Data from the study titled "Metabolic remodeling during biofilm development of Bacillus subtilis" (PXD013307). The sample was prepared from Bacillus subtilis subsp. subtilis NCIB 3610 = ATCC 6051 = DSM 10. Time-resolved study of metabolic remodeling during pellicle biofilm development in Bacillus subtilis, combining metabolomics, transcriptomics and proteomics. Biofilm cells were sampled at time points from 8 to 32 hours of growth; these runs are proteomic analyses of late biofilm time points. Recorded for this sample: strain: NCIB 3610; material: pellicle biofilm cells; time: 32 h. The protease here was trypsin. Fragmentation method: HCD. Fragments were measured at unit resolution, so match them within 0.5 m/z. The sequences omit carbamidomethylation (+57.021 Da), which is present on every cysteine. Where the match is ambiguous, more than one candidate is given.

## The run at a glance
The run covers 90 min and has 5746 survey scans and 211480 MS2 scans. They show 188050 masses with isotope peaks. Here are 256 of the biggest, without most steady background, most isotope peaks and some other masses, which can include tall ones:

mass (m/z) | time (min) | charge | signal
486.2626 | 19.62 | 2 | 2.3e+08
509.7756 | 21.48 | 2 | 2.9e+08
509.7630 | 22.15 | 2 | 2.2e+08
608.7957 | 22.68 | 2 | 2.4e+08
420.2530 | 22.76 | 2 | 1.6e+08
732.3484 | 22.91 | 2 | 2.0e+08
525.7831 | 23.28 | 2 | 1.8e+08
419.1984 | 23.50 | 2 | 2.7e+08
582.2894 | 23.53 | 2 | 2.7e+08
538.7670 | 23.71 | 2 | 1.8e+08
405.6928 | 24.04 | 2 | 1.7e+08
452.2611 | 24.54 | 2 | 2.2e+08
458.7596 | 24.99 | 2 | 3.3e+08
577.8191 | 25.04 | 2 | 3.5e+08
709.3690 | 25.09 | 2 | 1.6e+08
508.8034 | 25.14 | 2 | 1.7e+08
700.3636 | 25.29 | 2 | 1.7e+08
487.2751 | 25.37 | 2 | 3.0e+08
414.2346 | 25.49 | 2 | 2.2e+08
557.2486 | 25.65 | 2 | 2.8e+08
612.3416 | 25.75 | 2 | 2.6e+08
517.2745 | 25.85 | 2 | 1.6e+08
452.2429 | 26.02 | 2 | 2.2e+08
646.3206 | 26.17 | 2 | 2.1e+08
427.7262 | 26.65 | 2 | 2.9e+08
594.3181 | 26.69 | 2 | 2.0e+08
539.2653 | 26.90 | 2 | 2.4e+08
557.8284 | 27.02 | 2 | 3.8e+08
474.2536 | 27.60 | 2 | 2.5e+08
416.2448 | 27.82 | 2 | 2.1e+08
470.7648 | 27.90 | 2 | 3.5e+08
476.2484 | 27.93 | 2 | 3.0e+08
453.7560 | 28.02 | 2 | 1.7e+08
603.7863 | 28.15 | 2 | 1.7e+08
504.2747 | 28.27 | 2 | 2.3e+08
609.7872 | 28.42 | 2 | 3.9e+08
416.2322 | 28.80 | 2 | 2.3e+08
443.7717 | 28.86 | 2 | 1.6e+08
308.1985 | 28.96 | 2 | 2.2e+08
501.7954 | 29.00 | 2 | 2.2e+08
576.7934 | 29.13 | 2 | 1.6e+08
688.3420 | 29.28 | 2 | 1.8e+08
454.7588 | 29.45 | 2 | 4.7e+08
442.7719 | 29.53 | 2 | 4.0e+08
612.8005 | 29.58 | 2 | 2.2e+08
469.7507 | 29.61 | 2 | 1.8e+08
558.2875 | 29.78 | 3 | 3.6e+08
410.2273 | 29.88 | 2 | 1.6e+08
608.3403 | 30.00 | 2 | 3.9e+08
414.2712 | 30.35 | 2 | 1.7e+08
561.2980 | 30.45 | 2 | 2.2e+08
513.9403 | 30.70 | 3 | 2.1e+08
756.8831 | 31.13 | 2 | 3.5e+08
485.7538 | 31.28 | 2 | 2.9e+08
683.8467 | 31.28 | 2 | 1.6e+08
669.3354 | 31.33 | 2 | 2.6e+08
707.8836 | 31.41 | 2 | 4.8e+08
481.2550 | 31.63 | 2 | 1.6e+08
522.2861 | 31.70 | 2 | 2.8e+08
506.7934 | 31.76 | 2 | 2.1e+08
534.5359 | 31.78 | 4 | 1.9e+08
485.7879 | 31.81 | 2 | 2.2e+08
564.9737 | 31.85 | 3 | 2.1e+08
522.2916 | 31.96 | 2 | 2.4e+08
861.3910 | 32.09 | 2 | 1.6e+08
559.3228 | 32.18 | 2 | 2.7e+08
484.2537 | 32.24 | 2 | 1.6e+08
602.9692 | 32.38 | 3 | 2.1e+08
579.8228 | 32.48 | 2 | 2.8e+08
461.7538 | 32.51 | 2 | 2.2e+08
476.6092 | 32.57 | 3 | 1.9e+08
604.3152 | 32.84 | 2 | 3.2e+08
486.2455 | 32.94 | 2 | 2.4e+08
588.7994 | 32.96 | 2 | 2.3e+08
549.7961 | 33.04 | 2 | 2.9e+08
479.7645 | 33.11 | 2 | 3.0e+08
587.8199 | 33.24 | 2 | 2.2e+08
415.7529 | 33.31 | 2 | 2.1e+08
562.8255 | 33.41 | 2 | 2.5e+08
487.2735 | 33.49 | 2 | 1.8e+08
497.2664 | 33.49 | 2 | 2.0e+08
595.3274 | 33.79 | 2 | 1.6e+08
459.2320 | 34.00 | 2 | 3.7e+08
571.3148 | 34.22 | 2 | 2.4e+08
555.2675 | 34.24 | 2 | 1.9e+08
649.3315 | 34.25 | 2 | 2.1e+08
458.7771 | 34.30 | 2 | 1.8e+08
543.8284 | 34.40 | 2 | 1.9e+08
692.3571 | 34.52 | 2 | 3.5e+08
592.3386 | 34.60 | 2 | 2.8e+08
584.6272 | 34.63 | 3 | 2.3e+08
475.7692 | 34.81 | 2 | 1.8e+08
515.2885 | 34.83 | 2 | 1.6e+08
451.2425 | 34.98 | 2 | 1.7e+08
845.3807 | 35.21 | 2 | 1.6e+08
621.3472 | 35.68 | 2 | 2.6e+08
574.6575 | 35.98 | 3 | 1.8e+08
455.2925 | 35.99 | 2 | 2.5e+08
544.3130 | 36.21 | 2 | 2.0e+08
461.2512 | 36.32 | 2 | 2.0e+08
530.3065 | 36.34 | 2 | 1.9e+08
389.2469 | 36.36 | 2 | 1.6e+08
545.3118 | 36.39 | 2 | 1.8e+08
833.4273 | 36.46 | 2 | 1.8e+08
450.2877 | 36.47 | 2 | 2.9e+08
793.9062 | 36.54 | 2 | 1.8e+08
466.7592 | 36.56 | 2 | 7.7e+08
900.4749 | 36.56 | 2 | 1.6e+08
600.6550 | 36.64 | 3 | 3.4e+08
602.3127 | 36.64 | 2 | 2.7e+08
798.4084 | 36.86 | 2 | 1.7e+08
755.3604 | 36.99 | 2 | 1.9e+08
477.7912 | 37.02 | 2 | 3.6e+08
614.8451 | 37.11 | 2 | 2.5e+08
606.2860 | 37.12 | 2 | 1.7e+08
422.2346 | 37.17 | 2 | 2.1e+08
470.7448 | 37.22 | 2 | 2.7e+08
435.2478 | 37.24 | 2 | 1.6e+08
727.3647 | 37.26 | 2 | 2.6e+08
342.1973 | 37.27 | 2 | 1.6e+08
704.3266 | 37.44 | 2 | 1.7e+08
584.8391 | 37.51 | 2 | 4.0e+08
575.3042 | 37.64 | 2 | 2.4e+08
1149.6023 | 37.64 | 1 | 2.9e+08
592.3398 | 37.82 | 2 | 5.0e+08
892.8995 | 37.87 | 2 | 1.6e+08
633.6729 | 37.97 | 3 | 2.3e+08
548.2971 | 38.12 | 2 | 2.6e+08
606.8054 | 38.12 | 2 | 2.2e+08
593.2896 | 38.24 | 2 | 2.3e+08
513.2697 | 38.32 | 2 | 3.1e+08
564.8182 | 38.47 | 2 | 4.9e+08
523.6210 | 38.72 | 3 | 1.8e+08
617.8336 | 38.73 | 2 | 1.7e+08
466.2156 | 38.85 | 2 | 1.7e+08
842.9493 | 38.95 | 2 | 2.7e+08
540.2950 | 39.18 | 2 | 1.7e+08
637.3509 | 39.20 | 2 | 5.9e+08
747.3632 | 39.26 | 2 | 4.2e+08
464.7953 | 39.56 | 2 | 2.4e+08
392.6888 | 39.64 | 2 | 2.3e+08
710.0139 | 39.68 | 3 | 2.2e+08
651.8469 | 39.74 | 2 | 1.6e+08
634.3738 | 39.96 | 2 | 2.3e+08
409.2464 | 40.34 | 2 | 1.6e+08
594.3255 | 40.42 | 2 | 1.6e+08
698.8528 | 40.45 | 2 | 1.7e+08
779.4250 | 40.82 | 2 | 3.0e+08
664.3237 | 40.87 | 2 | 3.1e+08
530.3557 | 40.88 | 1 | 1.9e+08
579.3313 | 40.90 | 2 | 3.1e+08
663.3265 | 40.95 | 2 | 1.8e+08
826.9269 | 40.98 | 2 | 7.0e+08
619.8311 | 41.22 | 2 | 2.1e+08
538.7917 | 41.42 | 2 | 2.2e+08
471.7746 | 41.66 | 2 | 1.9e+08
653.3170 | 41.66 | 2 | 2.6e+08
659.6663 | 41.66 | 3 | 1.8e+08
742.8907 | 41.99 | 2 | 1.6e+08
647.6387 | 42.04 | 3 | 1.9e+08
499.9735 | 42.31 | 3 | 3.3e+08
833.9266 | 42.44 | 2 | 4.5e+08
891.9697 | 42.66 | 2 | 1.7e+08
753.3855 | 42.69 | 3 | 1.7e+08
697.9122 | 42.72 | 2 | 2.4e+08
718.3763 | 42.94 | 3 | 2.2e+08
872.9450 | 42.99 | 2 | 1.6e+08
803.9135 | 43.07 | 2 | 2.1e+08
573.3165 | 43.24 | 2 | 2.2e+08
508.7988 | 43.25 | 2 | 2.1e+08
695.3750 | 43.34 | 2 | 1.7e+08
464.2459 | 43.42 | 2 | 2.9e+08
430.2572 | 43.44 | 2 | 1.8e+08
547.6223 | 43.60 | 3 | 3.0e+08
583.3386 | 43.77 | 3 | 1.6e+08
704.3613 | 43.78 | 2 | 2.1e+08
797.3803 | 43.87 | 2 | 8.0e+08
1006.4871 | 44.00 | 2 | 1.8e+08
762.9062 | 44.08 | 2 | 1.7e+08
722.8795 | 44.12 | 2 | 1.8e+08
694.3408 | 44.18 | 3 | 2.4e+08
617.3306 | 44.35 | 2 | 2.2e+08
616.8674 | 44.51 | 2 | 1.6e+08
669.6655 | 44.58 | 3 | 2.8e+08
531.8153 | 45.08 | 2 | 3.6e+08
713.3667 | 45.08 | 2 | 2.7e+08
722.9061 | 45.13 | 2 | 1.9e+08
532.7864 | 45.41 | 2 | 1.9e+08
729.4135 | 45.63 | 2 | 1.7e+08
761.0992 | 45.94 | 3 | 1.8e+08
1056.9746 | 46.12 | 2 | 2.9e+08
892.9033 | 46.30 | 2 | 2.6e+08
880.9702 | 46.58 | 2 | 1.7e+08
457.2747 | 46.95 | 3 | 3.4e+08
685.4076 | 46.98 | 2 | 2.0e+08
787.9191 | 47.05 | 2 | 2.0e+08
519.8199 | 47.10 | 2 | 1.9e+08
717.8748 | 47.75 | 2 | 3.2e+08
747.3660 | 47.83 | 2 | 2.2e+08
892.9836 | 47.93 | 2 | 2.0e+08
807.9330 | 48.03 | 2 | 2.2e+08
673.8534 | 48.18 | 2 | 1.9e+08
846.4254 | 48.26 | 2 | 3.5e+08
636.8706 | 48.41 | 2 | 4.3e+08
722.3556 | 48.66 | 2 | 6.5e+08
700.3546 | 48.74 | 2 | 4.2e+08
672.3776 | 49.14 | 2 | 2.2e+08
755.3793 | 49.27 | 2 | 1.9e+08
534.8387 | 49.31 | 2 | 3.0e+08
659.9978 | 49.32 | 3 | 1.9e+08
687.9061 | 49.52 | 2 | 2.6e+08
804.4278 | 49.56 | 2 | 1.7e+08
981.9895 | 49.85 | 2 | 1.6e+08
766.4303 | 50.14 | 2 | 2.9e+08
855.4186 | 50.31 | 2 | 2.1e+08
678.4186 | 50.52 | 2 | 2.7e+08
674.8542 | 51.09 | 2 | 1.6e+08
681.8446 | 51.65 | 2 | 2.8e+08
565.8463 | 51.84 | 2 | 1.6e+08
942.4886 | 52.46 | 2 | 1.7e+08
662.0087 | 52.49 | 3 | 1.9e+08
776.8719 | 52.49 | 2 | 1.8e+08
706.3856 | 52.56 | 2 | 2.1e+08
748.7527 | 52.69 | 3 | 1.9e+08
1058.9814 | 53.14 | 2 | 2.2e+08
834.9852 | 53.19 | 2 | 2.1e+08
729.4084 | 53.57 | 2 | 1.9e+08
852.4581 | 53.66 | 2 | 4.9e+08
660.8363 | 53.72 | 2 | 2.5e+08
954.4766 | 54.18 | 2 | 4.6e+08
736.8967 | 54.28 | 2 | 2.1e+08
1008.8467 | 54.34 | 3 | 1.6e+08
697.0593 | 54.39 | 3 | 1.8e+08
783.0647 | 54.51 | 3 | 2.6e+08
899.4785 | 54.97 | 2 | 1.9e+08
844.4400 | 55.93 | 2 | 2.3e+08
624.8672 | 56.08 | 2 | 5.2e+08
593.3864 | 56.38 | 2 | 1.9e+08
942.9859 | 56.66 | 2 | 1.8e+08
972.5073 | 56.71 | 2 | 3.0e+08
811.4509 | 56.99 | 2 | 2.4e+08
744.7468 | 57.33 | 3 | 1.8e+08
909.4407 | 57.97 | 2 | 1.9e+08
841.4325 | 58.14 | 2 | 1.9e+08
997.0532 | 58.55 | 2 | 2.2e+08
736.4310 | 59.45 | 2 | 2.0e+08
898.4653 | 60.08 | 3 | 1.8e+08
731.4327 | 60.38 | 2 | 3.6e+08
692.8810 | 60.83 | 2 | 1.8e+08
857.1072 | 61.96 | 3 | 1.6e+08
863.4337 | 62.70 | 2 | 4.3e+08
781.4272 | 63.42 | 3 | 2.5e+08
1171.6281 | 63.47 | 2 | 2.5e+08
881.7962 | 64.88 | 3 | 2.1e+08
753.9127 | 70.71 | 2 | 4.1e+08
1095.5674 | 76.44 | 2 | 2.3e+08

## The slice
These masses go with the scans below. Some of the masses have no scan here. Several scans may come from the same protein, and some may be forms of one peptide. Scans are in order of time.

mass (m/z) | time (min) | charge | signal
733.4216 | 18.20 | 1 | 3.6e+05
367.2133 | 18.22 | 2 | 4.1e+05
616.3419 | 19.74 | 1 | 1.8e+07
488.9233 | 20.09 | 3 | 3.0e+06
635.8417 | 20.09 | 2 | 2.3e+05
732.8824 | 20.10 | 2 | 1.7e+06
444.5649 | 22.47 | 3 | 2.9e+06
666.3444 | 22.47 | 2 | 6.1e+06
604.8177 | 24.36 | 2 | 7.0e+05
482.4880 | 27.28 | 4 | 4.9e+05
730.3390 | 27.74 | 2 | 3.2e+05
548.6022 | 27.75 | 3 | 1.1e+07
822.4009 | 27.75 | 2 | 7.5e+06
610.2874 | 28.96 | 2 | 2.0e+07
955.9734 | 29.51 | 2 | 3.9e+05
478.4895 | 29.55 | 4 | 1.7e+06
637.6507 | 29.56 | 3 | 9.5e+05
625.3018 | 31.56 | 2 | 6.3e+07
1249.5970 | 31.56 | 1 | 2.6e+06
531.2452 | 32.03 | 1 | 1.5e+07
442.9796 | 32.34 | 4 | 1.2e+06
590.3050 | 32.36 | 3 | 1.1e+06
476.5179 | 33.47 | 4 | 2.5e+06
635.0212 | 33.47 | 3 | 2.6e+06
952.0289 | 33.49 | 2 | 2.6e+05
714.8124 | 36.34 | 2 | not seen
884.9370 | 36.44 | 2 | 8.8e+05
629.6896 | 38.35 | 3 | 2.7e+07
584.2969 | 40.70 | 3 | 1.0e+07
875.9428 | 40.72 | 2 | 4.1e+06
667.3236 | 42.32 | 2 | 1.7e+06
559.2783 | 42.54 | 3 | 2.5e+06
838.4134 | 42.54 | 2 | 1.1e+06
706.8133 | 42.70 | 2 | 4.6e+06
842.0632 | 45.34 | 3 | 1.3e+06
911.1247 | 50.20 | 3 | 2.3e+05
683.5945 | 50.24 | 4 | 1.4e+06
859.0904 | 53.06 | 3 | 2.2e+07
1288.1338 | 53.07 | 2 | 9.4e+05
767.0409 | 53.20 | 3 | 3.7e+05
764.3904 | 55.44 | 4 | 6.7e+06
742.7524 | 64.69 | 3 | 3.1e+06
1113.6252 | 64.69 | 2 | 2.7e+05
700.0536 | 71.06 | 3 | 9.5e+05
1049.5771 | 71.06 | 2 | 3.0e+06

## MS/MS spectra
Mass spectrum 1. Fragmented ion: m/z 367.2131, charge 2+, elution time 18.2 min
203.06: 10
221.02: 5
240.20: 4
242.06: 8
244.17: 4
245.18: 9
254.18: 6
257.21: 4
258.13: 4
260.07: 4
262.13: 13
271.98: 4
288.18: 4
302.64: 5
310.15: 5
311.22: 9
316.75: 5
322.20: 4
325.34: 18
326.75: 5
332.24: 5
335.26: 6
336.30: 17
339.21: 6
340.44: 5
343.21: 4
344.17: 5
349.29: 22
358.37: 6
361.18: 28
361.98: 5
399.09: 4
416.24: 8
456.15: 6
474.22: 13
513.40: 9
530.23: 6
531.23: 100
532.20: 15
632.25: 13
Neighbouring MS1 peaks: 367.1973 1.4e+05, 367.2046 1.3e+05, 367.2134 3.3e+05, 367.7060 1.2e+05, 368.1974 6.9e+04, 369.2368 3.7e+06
Candidate: TTGIVSR (probable, 85%)
Protein: Phosphomethylpyrimidine synthase (thiC, P45740)
Ions assigned:
531.23	y5
361.18	y3
532.20	y5 M+1
474.22	y4
262.13	y2
632.25	y6
203.06	b2
242.06	b3-H2O
456.15	y4-H2O
344.17	y3-NH3
343.21	y3-H2O
260.07	b3
244.17	y2-H2O

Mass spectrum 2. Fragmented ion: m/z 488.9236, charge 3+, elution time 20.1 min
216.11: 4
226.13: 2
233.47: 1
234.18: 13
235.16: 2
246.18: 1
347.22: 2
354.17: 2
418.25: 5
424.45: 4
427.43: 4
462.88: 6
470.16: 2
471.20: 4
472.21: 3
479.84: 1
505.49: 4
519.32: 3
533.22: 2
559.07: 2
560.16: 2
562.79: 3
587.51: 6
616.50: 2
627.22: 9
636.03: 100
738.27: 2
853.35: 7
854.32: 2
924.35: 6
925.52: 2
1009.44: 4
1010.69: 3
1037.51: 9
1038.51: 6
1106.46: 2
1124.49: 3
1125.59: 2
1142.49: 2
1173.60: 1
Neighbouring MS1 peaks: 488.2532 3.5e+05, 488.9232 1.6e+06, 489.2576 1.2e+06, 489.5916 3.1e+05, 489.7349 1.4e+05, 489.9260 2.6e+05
Candidate: GHPGAQIRDDALSK (confident, 99%)
Protein: Phosphomethylpyrimidine synthase (thiC, P45740)
Ions assigned:
636.03	y12^2
234.18	y2
627.22	y12-H2O^2 or y12-NH3^2
587.51	y11^2
418.25	y4
424.45	y12^3
216.11	y2-H2O
347.22	y3
559.07	y10^2
1173.60	y11

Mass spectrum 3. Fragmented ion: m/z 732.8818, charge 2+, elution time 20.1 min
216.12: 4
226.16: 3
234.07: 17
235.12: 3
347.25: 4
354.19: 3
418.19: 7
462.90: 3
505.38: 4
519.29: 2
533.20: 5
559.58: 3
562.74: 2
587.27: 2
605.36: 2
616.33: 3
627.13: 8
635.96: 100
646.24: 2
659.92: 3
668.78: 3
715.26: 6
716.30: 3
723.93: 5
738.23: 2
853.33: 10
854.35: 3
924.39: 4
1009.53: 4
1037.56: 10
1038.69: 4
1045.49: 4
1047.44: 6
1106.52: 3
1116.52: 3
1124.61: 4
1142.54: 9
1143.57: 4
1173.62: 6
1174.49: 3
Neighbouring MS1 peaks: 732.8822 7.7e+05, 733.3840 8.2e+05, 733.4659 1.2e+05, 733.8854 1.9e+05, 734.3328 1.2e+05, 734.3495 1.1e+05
Same neutral mass as scan 2, at another charge and at about the same time. Recurring here: scan 2's y2, y3, y4, y11, y11^2 and y12^2.
Candidate: GHPGAQIRDDALSK (confident, 99%)
Protein: Phosphomethylpyrimidine synthase (thiC, P45740)
Ions assigned:
635.96	y12^2
234.07	y2
627.13	y12-H2O^2 or y12-NH3^2
418.19	y4
1173.62	y11
1047.44	b10
723.93	p-H2O^2
533.20	y5
216.12	y2-H2O
347.25	y3
1045.49	y9
1116.52	y10
1174.49	y11 M+1
587.27	y11^2

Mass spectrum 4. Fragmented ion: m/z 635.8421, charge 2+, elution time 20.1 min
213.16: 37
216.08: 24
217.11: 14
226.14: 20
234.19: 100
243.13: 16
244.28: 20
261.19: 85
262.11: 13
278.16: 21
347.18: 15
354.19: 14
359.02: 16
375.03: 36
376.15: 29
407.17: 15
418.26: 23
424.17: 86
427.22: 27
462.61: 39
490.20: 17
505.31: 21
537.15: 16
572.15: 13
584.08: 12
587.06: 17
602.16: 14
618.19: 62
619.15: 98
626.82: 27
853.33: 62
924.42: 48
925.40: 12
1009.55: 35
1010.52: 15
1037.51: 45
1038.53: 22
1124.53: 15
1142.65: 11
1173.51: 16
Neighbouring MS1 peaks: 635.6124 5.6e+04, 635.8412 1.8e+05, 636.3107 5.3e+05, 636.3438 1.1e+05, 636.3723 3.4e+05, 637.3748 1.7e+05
Compared with scan 2, the neutral mass is about 194.08 Da lighter. The two peak together, so the shorter may have broken off the longer in the ion source. Recurring here: that scan's y2, y3, y4 and y11.
Candidate: PGAQIRDDALSK (confident, 99%)
Protein: Phosphomethylpyrimidine synthase (thiC, P45740)
Ions assigned:
234.19	y2
853.33	b8
924.42	b9
1037.51	b10
427.22	b8^2
626.82	p-H2O^2
216.08	y2-H2O
418.26	y4
1038.53	b10 M+1
226.14	b3
1173.51	y11
347.18	y3
1124.53	b11
354.19	b4
925.40	b9 M+1

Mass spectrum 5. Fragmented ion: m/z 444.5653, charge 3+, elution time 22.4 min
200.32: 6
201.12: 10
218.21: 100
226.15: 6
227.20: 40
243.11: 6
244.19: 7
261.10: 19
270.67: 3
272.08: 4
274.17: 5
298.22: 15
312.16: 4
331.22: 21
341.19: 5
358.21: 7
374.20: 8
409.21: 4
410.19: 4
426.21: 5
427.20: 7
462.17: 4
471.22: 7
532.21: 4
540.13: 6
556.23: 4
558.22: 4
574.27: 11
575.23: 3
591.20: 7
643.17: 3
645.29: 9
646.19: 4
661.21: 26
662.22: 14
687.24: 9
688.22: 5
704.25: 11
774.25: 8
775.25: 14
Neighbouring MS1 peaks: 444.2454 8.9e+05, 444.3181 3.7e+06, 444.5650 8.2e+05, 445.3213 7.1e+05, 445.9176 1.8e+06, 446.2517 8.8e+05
Candidate: KNDLSEAEAINK (confident, 99%)
Protein: Phosphomethylpyrimidine synthase (thiC, P45740)
Ions assigned:
227.20	b4-H2O^2
261.10	y2
574.27	y5
687.24	b6
645.29	y6
374.20	y3
471.22	b4
427.20	y4-H2O
358.21	b3
226.15	b2-NH3
688.22	b6 M+1
341.19	b3-NH3
558.22	b5
556.23	y5-H2O
646.19	y6 M+1
575.23	y5 M+1

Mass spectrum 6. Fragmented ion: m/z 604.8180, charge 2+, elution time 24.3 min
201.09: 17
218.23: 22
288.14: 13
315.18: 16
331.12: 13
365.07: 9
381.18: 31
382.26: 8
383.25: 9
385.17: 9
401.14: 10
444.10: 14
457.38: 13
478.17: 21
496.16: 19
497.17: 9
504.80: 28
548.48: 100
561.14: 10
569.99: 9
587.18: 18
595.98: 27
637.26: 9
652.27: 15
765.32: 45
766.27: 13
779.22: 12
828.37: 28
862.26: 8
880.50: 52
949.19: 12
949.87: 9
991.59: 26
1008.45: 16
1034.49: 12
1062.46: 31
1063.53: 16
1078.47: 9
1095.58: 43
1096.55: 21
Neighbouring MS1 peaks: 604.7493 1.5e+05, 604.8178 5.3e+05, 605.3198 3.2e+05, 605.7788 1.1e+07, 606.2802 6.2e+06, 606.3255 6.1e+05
Candidate: ISQDIRDYAK (confident, 99%)
Protein: Phosphomethylpyrimidine synthase (thiC, P45740)
Ions assigned:
548.48	y9^2
880.50	y7
765.32	y6
1095.58	y9
1062.46	b9
381.18	y3
828.37	b7
504.80	y8^2
595.98	p-H2O^2
218.23	y2
1096.55	y9 M+1
478.17	y4-H2O
496.16	y4
201.09	b2
1063.53	b9 M+1
1008.45	y8
652.27	y5
444.10	b4
766.27	y6 M+1
1034.49	a9
1078.47	y9-NH3
383.25	y6^2
382.26	y3 M+1

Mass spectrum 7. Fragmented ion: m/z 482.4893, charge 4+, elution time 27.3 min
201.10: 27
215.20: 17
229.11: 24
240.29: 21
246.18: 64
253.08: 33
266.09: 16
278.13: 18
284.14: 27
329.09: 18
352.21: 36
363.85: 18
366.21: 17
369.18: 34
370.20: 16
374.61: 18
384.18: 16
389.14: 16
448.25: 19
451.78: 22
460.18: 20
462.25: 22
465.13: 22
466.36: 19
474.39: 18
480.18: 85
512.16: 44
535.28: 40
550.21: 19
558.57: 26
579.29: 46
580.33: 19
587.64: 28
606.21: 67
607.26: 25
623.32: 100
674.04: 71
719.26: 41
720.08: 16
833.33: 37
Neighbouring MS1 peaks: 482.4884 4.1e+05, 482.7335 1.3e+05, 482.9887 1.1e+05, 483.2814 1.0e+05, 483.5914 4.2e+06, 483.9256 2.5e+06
Candidate: HDVQVM[Oxidation]IEGPGHVPMHK (confident, 99%)
Protein: Phosphomethylpyrimidine synthase (thiC, P45740)
Ions assigned:
480.18	b4
579.29	b5
512.16	y4
352.21	b3
253.08	b2
284.14	y2
451.78	y8^2
462.25	b4-H2O
580.33	b5 M+1
363.85	b6^2 or y10^3

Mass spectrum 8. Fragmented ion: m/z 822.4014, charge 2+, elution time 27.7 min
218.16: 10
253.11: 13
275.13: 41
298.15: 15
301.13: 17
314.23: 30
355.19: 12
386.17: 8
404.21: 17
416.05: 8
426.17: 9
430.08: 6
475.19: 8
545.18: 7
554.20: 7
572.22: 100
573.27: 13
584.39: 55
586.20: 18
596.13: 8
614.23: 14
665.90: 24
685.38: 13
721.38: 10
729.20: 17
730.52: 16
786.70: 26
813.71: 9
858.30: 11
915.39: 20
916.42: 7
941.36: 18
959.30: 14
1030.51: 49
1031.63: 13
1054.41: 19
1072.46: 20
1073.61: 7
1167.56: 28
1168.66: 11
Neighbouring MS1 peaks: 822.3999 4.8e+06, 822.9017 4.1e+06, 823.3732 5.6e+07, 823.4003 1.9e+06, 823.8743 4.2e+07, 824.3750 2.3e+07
Candidate: ALEYHDETLPAEGAK (confident, 99%)
Protein: Phosphomethylpyrimidine synthase (thiC, P45740)
Ions assigned:
572.22	y6
584.39	y11^2
1030.51	y10
275.13	y3
314.23	b3
1167.56	y11
665.90	y12^2
1072.46	b9
915.39	y9
1054.41	b9-H2O
941.36	b8-H2O
586.20	a5
729.20	b6
404.21	y4
730.52	y13^2
959.30	b8
614.23	b5
1031.63	y10 M+1
573.27	y6 M+1
685.38	y7
858.30	b7
1168.66	y11 M+1
721.38	y13-H2O^2
218.16	y2
475.19	y5
596.13	b5-H2O
386.17	y4-H2O
1073.61	b9 M+1
554.20	y6-H2O
916.42	y9 M+1

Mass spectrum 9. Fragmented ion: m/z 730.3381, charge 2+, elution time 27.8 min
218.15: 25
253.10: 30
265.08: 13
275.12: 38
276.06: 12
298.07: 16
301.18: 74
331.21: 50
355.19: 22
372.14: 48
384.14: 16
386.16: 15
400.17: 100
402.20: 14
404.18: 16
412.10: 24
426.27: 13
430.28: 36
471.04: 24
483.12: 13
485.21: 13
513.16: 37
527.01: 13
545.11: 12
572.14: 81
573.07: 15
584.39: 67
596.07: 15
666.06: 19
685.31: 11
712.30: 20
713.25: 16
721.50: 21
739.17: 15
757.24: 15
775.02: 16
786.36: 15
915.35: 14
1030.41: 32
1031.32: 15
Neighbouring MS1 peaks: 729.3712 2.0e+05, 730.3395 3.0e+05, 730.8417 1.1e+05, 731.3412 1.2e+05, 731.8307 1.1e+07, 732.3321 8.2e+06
Relative to scan 8, this peptide measures about 184.13 Da lighter. The two peak together, so the shorter may have broken off the longer in the ion source. The peaks in common include scan 8's y3, y4, y6, y7, y9, y10, y11^2 and y12^2. Shifted by that mass: scan 8's b5 to 430.28 (b3 here), b6 to 545.11 (b4 here).
Candidate: EYHDETLPAEGAK (confident, 99%)
Protein: Phosphomethylpyrimidine synthase (thiC, P45740)
Ions assigned:
572.14	y6
584.39	y11^2
275.12	y3
430.28	b3
1030.41	y10
218.15	y2
412.10	b3-H2O
721.50	p-H2O^2
666.06	y12^2
404.18	y4
757.24	b6-H2O
573.07	y6 M+1
1031.32	y10 M+1
786.36	y8
386.16	y4-H2O
402.20	a3
915.35	y9
265.08	a2
545.11	b4
685.31	y7

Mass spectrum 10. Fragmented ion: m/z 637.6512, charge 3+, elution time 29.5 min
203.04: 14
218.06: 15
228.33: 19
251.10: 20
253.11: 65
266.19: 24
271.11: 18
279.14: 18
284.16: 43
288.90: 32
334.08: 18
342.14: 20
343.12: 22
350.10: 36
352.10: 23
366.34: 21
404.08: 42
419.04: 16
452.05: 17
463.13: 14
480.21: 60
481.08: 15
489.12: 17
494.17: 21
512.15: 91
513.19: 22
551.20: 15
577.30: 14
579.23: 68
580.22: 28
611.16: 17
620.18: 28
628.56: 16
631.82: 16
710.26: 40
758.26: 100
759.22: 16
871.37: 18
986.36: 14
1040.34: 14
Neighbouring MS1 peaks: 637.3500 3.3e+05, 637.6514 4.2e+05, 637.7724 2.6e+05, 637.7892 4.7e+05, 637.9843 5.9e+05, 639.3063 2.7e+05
Relative to scan 7, the neutral mass is about 16.00 Da lighter. Shared peaks include scan 7's b2, b3, b5, y2 and y4.
Candidate: HDVQVMIEGPGHVPMHK (confident, 99%)
Protein: Phosphomethylpyrimidine synthase (thiC, P45740)
Ions assigned:
512.15	y4
579.23	b5
253.11	b2
480.21	b4 or y9^2
284.16	y2
710.26	b6
580.22	b5 M+1
266.19	y2-H2O
352.10	b3
513.19	y4 M+1
494.17	y4-H2O
334.08	b3-H2O
611.16	y5
631.82	p-H2O^3
551.20	a5
463.13	b4-NH3

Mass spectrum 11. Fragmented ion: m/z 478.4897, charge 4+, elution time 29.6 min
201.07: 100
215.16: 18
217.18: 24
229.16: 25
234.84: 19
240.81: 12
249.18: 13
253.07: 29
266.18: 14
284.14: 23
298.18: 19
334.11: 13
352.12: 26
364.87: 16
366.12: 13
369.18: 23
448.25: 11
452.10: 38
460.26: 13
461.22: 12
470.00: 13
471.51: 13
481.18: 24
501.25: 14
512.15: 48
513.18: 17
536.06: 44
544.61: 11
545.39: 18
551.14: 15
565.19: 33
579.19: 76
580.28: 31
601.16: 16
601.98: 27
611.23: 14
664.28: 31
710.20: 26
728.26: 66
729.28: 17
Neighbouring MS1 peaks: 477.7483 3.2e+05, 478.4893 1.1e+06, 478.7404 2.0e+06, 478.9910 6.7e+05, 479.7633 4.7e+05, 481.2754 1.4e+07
Same neutral mass as scan 10, in a different charge state and at about the same time. The peaks in common include scan 10's b2, b3, b5, b6, y2, y4 and y5.
Candidate: HDVQVMIEGPGHVPMHK (confident, 99%)
Protein: Phosphomethylpyrimidine synthase (thiC, P45740)
Ions assigned:
579.19	b5
512.15	y4
452.10	y8^2
580.28	b5 M+1
253.07	b2
352.12	b3
710.20	b6
284.14	y2
513.18	y4 M+1
601.16	y11^2
611.23	y5
334.11	b3-H2O
240.81	b4^2
544.61	y10^2 or b10-H2O^2

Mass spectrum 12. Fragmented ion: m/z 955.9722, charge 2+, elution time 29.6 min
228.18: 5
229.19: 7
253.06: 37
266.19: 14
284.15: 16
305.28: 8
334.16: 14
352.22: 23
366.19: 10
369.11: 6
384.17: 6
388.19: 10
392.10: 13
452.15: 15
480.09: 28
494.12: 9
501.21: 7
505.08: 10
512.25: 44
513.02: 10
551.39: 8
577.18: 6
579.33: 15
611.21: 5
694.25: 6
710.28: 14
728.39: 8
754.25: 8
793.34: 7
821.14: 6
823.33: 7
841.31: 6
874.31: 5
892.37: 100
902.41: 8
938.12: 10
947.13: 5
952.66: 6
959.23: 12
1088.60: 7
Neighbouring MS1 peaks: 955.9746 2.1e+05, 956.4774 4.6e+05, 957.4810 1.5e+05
The same neutral mass as scan 11, at another charge and at about the same time. Shared peaks include scan 11's b2, b3, b5, b6, y2, y4 and y5.
Candidate: HDVQVMIEGPGHVPMHK (confident, 99%)
Protein: Phosphomethylpyrimidine synthase (thiC, P45740)
Ions assigned:
512.25	y4
253.06	b2
480.09	b4 or y9^2
352.22	b3
284.15	y2
579.33	b5
452.15	a4 or y8^2
710.28	b6
266.19	y2-H2O
334.16	b3-H2O
551.39	a5
902.41	y8
823.33	b7
947.13	p-H2O^2
611.21	y5

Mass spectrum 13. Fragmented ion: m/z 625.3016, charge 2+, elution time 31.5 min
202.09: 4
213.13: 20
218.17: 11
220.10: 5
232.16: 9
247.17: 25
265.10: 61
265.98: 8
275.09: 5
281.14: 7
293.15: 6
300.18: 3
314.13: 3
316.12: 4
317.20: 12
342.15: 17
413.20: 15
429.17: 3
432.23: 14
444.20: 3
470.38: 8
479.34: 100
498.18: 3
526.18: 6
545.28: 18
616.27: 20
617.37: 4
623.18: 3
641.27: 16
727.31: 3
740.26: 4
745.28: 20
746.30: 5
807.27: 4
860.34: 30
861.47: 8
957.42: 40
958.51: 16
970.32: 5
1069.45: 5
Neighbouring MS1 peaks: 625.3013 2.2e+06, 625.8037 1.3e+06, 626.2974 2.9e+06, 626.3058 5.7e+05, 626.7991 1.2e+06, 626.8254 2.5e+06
Candidate: EYPDEAIDVAK (confident, 99%)
Protein: General stress protein 14 (ywrO, P80871)
Ions assigned:
479.34	y9^2
265.10	a2
957.42	y9
860.34	y8
745.28	y7
545.28	y5
958.51	y9 M+1
432.23	y4
317.20	y3
218.17	y2
470.38	y9-H2O^2
861.47	y8 M+1
293.15	b2
275.09	b2-H2O
746.30	y7 M+1
727.31	y7-H2O
300.18	y3-NH3

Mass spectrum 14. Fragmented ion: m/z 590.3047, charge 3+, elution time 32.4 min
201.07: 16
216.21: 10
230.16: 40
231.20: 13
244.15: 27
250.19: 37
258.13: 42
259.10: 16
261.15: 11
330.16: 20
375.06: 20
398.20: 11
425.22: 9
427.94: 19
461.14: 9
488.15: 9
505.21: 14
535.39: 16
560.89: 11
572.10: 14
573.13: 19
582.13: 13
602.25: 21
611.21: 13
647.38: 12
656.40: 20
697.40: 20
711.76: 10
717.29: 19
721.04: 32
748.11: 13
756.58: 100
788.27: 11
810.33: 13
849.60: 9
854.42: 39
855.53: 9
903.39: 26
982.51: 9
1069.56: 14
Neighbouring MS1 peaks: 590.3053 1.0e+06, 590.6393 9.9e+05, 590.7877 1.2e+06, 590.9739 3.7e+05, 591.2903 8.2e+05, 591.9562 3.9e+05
Candidate: AWAEELSKHDNITVR (confident, 99%)
Protein: General stress protein 14 (ywrO, P80871)
Ions assigned:
756.58	y13^2
258.13	b2
230.16	a2
854.42	y7
721.04	y12^2
602.25	y5
375.06	y3
656.40	y11^2
717.29	y6
427.94	y7^2 or b11^3
535.39	y9^2
1069.56	y9
647.38	y11-H2O^2
849.60	y14^2
855.53	y7 M+1
982.51	y8
488.15	y4

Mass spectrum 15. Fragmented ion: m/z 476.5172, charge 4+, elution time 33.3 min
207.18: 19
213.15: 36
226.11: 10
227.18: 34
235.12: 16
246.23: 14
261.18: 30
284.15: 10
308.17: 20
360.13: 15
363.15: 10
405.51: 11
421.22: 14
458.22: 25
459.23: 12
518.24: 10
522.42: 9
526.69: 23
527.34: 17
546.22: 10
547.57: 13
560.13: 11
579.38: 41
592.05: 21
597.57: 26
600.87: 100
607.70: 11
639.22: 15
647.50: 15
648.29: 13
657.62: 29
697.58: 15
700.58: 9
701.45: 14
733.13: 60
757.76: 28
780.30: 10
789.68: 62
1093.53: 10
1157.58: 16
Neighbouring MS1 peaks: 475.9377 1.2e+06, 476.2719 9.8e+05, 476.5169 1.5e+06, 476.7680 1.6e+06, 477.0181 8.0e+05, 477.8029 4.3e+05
Candidate: ILVLAVHPHM[Oxidation]ETSVVNK (confident, 99%)
Protein: General stress protein 14 (ywrO, P80871)
Ions assigned:
789.68	y14^2
733.13	y13^2
579.38	y10^2
227.18	b2
261.18	y2
597.57	y16^3
526.69	y14^3
308.17	b3-H2O
1157.58	y10
697.58	y12^2
360.13	y3
647.50	y6
546.22	y5

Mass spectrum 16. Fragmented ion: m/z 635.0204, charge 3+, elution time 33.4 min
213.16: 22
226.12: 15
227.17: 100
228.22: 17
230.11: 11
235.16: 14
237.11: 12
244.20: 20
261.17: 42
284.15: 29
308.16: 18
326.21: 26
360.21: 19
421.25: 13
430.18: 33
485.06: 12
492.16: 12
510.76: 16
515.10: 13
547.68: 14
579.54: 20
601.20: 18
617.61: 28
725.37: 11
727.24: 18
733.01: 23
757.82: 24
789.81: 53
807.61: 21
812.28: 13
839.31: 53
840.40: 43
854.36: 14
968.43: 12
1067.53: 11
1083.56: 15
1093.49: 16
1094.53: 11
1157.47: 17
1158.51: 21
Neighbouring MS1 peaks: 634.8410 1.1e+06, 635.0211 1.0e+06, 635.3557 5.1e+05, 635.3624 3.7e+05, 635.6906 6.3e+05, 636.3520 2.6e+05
Same neutral mass as scan 15, in a different charge state and at about the same time. The peaks in common include scan 15's b2, y2, y3, y10, y10^2, y13^2 and y14^2.
Candidate: ILVLAVHPHM[Oxidation]ETSVVNK (confident, 99%)
Protein: General stress protein 14 (ywrO, P80871)
Ions assigned:
227.17	b2
789.81	y14^2
839.31	y15^2
261.17	y2
326.21	b3
733.01	y13^2
579.54	y10^2
360.21	y3
308.16	b3-H2O
1157.47	y10
421.25	b4-H2O
230.11	y4^2

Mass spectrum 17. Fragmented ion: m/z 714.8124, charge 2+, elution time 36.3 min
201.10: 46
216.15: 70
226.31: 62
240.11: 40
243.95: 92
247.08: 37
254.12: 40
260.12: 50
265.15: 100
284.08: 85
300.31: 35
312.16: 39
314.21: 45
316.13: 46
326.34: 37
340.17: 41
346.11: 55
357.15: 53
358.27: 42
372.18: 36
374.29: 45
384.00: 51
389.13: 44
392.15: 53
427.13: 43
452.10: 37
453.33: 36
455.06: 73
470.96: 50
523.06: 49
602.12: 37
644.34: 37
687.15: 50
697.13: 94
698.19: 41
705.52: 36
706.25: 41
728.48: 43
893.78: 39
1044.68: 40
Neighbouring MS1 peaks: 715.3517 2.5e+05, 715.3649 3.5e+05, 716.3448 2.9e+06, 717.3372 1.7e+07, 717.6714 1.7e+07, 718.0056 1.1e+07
Candidate: WGADTM[Oxidation]MDLSTGK (unlikely, 35%); or WGADTMM[Oxidation]DLSTGK (unlikely, 25%)
Protein: Phosphomethylpyrimidine synthase (thiC, P45740), if the peptide is right
Ions assigned, taking the likeliest candidate:
243.95	b2
216.15	a2
392.15	y4
705.52	p-H2O^2

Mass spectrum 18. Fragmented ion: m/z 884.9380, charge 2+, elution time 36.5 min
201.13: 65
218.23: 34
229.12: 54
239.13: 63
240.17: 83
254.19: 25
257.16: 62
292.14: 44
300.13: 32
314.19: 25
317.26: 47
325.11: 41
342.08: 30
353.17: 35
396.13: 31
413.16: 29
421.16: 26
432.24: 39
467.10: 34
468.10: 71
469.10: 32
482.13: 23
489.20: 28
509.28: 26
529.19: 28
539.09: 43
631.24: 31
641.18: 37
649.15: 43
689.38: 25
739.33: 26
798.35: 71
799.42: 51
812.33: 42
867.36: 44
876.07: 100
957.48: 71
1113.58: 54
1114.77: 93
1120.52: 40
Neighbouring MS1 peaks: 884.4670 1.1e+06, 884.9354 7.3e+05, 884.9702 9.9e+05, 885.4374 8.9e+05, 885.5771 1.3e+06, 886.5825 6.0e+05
Compared with scan 13, the neutral mass is about 519.27 Da heavier. Recurring here: scan 13's y2, y3, y4 and y9. Shifted by that mass: that scan's b2 to 812.33 (b6 here).
Candidate: DLYKEYPDEAIDVAK (confident, 99%)
Protein: General stress protein 14 (ywrO, P80871)
Ions assigned:
876.07	p-H2O^2
957.48	y9
201.13	a2
229.12	b2
317.26	y3
812.33	b6
1120.52	y10
432.24	y4
218.23	y2
631.24	b5-H2O
689.38	y12^2

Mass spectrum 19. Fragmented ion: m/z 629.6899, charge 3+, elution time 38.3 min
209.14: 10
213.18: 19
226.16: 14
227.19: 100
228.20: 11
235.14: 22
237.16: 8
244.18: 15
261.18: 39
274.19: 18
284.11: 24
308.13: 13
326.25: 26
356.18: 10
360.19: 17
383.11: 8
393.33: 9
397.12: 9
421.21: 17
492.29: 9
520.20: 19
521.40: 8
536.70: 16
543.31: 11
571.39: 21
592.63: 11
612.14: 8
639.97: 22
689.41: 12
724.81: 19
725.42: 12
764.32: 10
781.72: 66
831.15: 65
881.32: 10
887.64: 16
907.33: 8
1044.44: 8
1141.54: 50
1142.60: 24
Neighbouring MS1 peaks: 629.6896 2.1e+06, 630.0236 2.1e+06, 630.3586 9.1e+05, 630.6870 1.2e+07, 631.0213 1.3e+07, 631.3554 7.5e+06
Compared with scan 16, this peptide measures about 15.99 Da lighter. Recurring here: scan 16's b2, b3, y2 and y3. Moved by the same mass, divided by the ion's charge: that scan's y10 to 1141.54, y10^2 to 571.39, y13^2 to 724.81, y14^2 to 781.72, y15^2 to 831.15.
Candidate: ILVLAVHPHMETSVVNK (confident, 99%)
Protein: General stress protein 14 (ywrO, P80871)
Ions assigned:
227.19	b2
781.72	y14^2
831.15	y15^2
1141.54	y10
261.18	y2
326.25	b3
1142.60	y10 M+1
639.97	y11^2
571.39	y10^2
724.81	y13^2
360.19	y3
887.64	y16^2
689.41	y12^2
543.31	b15^3
209.14	b2-H2O
764.32	b14^2
492.29	b5-H2O
1044.44	y9
907.33	y8

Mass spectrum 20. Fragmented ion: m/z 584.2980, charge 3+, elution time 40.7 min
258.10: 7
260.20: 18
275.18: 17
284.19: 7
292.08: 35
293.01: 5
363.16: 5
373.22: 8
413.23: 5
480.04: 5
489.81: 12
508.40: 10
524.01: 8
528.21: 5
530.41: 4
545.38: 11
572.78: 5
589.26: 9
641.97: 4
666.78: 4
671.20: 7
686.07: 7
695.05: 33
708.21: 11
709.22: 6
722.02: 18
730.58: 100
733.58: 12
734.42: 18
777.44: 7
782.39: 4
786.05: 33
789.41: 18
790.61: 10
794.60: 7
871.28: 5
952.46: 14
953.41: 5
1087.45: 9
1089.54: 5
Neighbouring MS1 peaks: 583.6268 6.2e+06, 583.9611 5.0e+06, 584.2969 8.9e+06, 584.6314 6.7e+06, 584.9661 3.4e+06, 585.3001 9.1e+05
Candidate: YQAGGANHYSISELLK (confident, 99%)
Protein: General stress protein 14 (ywrO, P80871)
Ions assigned:
730.58	y14^2
292.08	b2
695.05	y13^2
789.41	y7
260.20	y2
952.46	y8
545.38	y9^2
589.26	y5
373.22	y3
572.78	b11-H2O^2
363.16	b3
953.41	y8 M+1
1089.54	y9
666.78	y12^2

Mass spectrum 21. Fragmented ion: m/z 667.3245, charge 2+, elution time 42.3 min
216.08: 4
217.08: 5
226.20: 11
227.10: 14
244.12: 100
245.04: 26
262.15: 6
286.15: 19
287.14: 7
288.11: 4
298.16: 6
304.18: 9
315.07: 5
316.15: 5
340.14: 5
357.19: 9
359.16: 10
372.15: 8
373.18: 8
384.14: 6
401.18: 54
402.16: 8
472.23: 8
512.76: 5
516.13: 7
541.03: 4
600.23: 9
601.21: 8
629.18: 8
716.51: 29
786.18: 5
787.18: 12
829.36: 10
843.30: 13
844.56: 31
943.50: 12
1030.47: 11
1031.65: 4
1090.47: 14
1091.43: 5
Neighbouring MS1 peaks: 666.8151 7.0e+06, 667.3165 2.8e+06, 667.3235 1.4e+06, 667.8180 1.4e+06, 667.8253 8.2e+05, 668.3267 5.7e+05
Candidate: DQFNLSLDPER (confident, 99%)
Protein: Phosphomethylpyrimidine synthase (thiC, P45740)
Ions assigned:
244.12	b2
401.18	y3
716.51	y6
286.15	y2-H2O
1090.47	y9
227.10	b2-NH3
943.50	y8
226.20	b2-H2O
1030.47	b9
829.36	y7
359.16	y6^2
304.18	y2
600.23	b5-H2O
472.23	y8^2
402.16	y3 M+1
629.18	y5
516.13	y4
384.14	y3-NH3
1091.43	y9 M+1
315.07	y5^2
1031.65	b9 M+1
216.08	a2

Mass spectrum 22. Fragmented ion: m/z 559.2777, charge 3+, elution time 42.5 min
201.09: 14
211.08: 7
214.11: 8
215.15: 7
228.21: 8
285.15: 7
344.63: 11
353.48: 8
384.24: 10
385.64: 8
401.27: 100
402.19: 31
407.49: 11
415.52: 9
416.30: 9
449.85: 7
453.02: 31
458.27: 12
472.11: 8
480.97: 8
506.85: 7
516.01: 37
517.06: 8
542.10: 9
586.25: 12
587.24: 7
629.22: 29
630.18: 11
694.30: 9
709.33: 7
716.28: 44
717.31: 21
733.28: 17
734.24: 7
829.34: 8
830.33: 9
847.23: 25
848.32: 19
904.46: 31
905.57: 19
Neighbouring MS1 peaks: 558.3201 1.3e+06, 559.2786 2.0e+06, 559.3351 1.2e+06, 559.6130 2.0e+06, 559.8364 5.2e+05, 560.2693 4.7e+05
Compared with scan 21, this peptide measures about 342.18 Da heavier. The peaks in common include that scan's y3, y4, y5 and y6. Moved by the same mass: that scan's b2 to 586.25 (b4 here).
Candidate: WRDQFNLSLDPER (confident, 99%)
Protein: Phosphomethylpyrimidine synthase (thiC, P45740)
Ions assigned:
401.27	y3
716.28	y6
516.01	y4
402.19	y3 M+1
629.22	y5
847.23	b6
717.31	y6 M+1
733.28	b5
201.09	y3^2
458.27	b3
586.25	b4
630.18	y5 M+1
384.24	y3-NH3
517.06	y4 M+1
480.97	b7^2
734.24	b5 M+1

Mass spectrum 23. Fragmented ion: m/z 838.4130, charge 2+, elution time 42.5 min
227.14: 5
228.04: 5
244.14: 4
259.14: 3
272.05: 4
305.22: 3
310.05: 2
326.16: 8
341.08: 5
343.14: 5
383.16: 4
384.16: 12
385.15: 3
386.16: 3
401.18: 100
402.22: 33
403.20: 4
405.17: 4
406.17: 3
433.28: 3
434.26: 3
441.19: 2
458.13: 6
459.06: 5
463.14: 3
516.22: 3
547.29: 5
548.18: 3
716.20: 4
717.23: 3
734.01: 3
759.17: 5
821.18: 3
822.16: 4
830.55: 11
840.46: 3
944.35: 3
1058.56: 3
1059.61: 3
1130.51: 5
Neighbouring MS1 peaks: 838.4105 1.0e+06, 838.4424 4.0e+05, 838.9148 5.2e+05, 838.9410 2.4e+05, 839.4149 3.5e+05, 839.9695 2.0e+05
The same neutral mass as scan 22, at another charge and at about the same time. The peaks in common include scan 22's b3, y3 and y4.
Candidate: WRDQFNLSLDPER (probable, 90%)
Protein: Phosphomethylpyrimidine synthase (thiC, P45740)
Ions assigned:
401.18	y3
402.22	y3 M+1
384.16	y3-NH3
326.16	b2-NH3
458.13	b3
343.14	b2
383.16	y3-H2O
516.22	y4
385.15	y3-NH3 M+1
441.19	b3-NH3

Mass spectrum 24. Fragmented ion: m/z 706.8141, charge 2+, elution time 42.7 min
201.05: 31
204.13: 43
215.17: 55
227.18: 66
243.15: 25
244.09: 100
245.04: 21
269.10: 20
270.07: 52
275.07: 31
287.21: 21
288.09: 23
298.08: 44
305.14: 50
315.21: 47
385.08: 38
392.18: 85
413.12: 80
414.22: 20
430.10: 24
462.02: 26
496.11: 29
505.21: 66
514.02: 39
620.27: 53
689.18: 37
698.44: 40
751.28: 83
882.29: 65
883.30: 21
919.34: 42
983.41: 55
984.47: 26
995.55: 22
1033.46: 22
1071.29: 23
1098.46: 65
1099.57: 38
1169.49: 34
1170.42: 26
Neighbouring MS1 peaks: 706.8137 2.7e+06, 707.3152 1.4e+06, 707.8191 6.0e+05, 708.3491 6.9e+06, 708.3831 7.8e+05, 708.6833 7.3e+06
Candidate: WGADTMMDLSTGK (confident, 99%)
Protein: Phosphomethylpyrimidine synthase (thiC, P45740)
Ions assigned:
244.09	b2
392.18	y4
751.28	y7
505.21	y5
882.29	y8
1098.46	y10
983.41	y9
620.27	y6
305.14	y3
315.21	b3
204.13	y2
1099.57	y10 M+1
1169.49	y11
1170.42	y11 M+1
984.47	y9 M+1
430.10	b4
288.09	y3-NH3
287.21	a3 or y3-H2O
883.30	y8 M+1

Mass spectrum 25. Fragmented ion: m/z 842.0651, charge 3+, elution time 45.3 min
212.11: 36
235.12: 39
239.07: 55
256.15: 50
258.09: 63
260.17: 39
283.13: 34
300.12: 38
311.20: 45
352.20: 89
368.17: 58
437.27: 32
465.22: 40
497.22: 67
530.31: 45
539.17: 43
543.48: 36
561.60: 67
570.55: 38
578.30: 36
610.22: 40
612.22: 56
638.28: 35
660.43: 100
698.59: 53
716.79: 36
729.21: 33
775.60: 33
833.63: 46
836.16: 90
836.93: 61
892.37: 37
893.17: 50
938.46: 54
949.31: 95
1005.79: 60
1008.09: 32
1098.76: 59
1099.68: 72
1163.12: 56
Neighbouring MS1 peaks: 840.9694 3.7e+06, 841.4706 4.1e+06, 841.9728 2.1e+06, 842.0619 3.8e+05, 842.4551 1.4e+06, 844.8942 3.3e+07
Candidate: no confident match

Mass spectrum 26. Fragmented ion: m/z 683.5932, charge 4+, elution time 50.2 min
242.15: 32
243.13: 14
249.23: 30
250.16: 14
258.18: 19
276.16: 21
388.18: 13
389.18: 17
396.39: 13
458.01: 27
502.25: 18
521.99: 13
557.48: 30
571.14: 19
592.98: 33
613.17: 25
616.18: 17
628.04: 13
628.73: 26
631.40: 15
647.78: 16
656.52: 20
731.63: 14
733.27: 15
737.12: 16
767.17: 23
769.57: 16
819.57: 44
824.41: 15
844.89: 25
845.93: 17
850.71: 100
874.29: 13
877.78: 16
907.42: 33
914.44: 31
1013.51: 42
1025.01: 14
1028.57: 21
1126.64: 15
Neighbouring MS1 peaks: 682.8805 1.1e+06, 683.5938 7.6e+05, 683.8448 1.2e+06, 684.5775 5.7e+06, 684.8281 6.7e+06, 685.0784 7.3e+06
Candidate: YLPPYVFYGVNYAAAEDISHSAKR (probable, 90%)
Protein: General stress protein 14 (ywrO, P80871)
Ions assigned:
819.57	y22^3
592.98	y11^2
557.48	y10^2
249.23	a2
628.73	y12^2
844.89	y16^2
767.17	y14^2
733.27	b6
521.99	y9^2

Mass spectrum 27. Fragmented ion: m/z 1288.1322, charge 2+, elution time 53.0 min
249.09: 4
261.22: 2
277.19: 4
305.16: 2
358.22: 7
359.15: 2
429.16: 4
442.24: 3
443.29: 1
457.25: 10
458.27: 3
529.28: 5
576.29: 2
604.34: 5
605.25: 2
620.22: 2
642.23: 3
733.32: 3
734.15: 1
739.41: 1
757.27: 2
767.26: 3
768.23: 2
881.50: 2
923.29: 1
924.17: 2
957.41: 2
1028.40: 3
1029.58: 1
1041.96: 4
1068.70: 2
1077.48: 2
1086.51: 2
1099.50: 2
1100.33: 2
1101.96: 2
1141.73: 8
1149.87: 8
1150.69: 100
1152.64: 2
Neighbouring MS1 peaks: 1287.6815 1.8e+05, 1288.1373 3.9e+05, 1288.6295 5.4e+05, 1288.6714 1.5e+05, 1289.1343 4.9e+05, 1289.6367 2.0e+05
Candidate: YLPPYVFYGVNYAAAEDISHSAK (confident, 99%)
Protein: General stress protein 14 (ywrO, P80871)
Ions assigned:
1149.87	y21^2
529.28	y5
277.19	b2
249.09	a2
1028.40	y10
642.23	y6
442.24	y4
733.32	b6
957.41	y9
305.16	y3
1029.58	y10 M+1
734.15	b6 M+1

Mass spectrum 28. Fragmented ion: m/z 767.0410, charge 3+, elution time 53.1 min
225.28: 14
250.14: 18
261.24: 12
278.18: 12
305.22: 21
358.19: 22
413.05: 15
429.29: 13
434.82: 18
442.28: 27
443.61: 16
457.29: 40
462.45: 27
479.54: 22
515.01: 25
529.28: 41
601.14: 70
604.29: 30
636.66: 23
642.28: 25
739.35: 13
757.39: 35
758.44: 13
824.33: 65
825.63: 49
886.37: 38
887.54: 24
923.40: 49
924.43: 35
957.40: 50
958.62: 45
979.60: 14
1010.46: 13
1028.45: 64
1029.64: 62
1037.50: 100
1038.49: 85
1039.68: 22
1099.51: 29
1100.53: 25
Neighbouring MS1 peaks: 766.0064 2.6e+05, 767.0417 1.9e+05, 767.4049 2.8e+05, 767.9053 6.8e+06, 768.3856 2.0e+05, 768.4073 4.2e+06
Relative to scan 27, this peptide measures about 276.15 Da lighter. Shared peaks include scan 27's y3, y4, y5, y6, y9 and y10. Moved by the same mass: that scan's b6 to 457.29 (b4 here).
Candidate: PPYVFYGVNYAAAEDISHSAK (confident, 99%)
Protein: General stress protein 14 (ywrO, P80871)
Ions assigned:
1037.50	b9
601.14	b10^2
824.33	b7
1028.45	y10
957.40	y9
923.40	b8
529.28	y5
457.29	b4
886.37	y8
924.43	b8 M+1
757.39	y7
604.29	b5
1099.51	y11
442.28	y4
462.45	b8^2
642.28	y6
515.01	y10^2
1100.53	y11 M+1
887.54	y8 M+1
636.66	b11^2
358.19	b3
305.22	y3
443.61	y8^2
758.44	y7 M+1
1010.46	y10-H2O
739.35	y7-H2O or a6

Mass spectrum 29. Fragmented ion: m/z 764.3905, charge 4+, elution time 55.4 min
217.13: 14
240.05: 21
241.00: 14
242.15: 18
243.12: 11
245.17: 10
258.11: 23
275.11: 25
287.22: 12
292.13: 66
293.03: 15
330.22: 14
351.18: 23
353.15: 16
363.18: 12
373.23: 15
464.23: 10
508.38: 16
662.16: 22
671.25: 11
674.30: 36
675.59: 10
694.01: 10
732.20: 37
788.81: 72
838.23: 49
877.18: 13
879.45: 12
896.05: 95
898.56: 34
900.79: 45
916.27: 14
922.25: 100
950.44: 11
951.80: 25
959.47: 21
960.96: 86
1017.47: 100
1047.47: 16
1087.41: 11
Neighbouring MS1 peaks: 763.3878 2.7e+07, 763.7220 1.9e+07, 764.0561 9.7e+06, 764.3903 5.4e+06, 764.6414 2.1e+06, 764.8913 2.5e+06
Candidate: YQAGGANHYSISELLKPFQATSNLIGM[Oxidation]K (probable, 90%)
Protein: General stress protein 14 (ywrO, P80871)
Ions assigned:
922.25	y26^3
788.81	b22^3
292.13	b2
674.30	y6-NH3
898.56	y25^3
275.11	b2-NH3
351.18	y3
662.16	b7 or y12^2
1047.47	y19^2
363.18	b3
879.45	y8
950.44	y9
464.23	y4

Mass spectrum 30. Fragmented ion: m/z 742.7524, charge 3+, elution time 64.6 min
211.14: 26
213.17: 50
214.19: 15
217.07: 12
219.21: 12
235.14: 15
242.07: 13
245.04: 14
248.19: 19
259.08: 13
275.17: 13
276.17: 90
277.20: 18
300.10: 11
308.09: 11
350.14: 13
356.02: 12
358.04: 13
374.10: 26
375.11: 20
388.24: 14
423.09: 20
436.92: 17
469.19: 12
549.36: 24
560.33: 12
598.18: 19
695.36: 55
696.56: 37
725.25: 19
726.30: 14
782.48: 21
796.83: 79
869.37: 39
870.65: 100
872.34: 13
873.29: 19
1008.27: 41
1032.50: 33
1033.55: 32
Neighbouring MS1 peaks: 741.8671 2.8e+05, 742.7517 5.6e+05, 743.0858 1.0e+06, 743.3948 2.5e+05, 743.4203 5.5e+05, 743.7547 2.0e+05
Candidate: IVFQFPLYWYSSPPLLKK (confident, 99%)
Protein: General stress protein 14 (ywrO, P80871)
Ions assigned:
796.83	y13^2
695.36	y6
213.17	b2
1008.27	b8
869.37	y8
1032.50	y9
782.48	y7
598.18	y5 or b9^2
388.24	y3
275.17	y2

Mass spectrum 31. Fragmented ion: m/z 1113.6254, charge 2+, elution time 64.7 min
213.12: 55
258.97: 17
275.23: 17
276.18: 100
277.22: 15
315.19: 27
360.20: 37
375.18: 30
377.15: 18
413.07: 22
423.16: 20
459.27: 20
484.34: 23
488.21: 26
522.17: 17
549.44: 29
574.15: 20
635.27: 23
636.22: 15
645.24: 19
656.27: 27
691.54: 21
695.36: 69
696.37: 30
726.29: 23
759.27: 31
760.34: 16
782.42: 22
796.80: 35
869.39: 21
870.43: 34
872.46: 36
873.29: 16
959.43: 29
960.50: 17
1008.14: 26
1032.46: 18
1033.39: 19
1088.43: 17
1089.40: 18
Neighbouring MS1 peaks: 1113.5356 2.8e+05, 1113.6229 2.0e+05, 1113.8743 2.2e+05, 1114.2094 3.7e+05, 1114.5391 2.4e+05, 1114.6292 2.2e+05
Same neutral mass as scan 30, in a different charge state and at about the same time. Recurring here: scan 30's b2, y2, y6, y7, y8, y9 and y13^2.
Candidate: IVFQFPLYWYSSPPLLKK (confident, 99%)
Protein: General stress protein 14 (ywrO, P80871)
Ions assigned:
695.36	y6
213.12	b2
360.20	b3
796.80	y13^2
870.43	y14^2
696.37	y6 M+1
488.21	b4
484.34	y4-NH3
635.27	b5
782.42	y7
869.39	y8
691.54	y11^2
1032.46	y9
275.23	y2

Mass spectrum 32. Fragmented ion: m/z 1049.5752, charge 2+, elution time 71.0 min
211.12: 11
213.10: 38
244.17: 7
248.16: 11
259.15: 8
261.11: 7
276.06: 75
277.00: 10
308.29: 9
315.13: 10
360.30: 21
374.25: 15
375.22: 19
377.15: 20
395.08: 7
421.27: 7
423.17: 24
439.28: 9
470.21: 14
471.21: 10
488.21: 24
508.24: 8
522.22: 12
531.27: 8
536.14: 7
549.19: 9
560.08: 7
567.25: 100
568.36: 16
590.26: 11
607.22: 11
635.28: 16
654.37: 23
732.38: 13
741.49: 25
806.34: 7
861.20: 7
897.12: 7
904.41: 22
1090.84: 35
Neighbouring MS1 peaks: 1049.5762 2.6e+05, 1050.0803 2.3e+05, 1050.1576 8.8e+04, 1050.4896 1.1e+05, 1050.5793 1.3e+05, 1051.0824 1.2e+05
Relative to scan 30, the neutral mass is about 128.10 Da lighter. The peaks in common include that scan's b2. Moved by the same mass: that scan's y6 to 567.25 (y5 here), y7 to 654.37 (y6 here), y8 to 741.49 (y7 here), y9 to 904.41 (y8 here).
Candidate: IVFQFPLYWYSSPPLLK (confident, 99%)
Protein: General stress protein 14 (ywrO, P80871) (or a close relative)
Ions assigned:
567.25	y5
213.10	b2
741.49	y7
488.21	b4
654.37	y6
904.41	y8
360.30	b3
568.36	y5 M+1
635.28	b5
470.21	b4-H2O or y4
732.38	b6
607.22	a5
806.34	y13^2

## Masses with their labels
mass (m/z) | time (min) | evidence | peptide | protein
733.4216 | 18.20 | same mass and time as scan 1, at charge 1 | TTGIVSR | thiC
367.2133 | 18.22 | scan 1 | TTGIVSR | thiC
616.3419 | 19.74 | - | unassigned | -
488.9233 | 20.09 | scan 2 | GHPGAQIRDDALSK | thiC
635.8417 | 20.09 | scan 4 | PGAQIRDDALSK | thiC
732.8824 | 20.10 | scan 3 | GHPGAQIRDDALSK | thiC
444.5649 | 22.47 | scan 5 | KNDLSEAEAINK | thiC
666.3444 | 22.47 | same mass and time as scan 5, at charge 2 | KNDLSEAEAINK | thiC
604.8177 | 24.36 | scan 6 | ISQDIRDYAK | thiC
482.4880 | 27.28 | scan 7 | HDVQVM[Oxidation]IEGPGHVPMHK | thiC
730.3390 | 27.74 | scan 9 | EYHDETLPAEGAK | thiC
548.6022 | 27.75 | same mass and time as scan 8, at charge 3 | ALEYHDETLPAEGAK | thiC
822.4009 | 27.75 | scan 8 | ALEYHDETLPAEGAK | thiC
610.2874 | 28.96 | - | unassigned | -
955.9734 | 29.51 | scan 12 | HDVQVMIEGPGHVPMHK | thiC
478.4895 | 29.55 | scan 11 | HDVQVMIEGPGHVPMHK | thiC
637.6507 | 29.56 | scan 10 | HDVQVMIEGPGHVPMHK | thiC
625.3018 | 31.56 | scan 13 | EYPDEAIDVAK | ywrO
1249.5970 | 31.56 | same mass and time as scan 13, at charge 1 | EYPDEAIDVAK | ywrO
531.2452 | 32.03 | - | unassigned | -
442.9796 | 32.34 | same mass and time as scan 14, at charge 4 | AWAEELSKHDNITVR | ywrO
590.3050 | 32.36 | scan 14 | AWAEELSKHDNITVR | ywrO
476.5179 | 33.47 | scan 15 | ILVLAVHPHM[Oxidation]ETSVVNK | ywrO
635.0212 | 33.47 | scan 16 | ILVLAVHPHM[Oxidation]ETSVVNK | ywrO
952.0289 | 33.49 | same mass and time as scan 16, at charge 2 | ILVLAVHPHM[Oxidation]ETSVVNK | ywrO
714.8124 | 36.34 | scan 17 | WGADTM[Oxidation]MDLSTGK (only a guess) | thiC, if the peptide is right
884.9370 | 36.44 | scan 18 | DLYKEYPDEAIDVAK | ywrO
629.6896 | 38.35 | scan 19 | ILVLAVHPHMETSVVNK | ywrO
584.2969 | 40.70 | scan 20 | YQAGGANHYSISELLK | ywrO
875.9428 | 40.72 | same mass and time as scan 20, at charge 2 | YQAGGANHYSISELLK | ywrO
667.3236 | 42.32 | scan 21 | DQFNLSLDPER | thiC
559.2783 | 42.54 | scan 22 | WRDQFNLSLDPER | thiC
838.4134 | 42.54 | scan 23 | WRDQFNLSLDPER | thiC
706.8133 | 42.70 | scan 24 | WGADTMMDLSTGK | thiC
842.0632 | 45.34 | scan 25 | unassigned | -
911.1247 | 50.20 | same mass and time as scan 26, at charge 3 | YLPPYVFYGVNYAAAEDISHSAKR | ywrO
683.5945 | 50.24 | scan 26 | YLPPYVFYGVNYAAAEDISHSAKR | ywrO
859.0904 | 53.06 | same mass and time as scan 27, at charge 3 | YLPPYVFYGVNYAAAEDISHSAK | ywrO
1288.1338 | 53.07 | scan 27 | YLPPYVFYGVNYAAAEDISHSAK | ywrO
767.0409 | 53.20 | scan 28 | PPYVFYGVNYAAAEDISHSAK | ywrO
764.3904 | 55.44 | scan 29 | YQAGGANHYSISELLKPFQATSNLIGM[Oxidation]K | ywrO
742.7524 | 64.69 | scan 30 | IVFQFPLYWYSSPPLLKK | ywrO
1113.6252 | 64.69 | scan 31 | IVFQFPLYWYSSPPLLKK | ywrO
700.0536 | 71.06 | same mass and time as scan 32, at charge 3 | IVFQFPLYWYSSPPLLK | ywrO (or a close relative)
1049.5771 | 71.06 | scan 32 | IVFQFPLYWYSSPPLLK | ywrO (or a close relative)

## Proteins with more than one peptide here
- Scans 1, 2, 3, 4, 5, 6, 7, 8, 9, 10, 11, 12, 21, 22, 23 and 24: 11 peptides of Phosphomethylpyrimidine synthase (thiC, P45740). These scans cover residues 220-232, 306-312, 384-400, 487-500, 507-534 and 551-572 of its 590 residues. Scan 17 may belong here too.
- Scans 13, 14, 15, 16, 18, 19, 20, 26, 27, 28, 29, 30, 31 and 32: 11 peptides of General stress protein 14 (ywrO, P80871). These scans cover residues 3-49, 60-77 and 114-165 of its 175 residues. 1 of the peptides could also come from a close relative.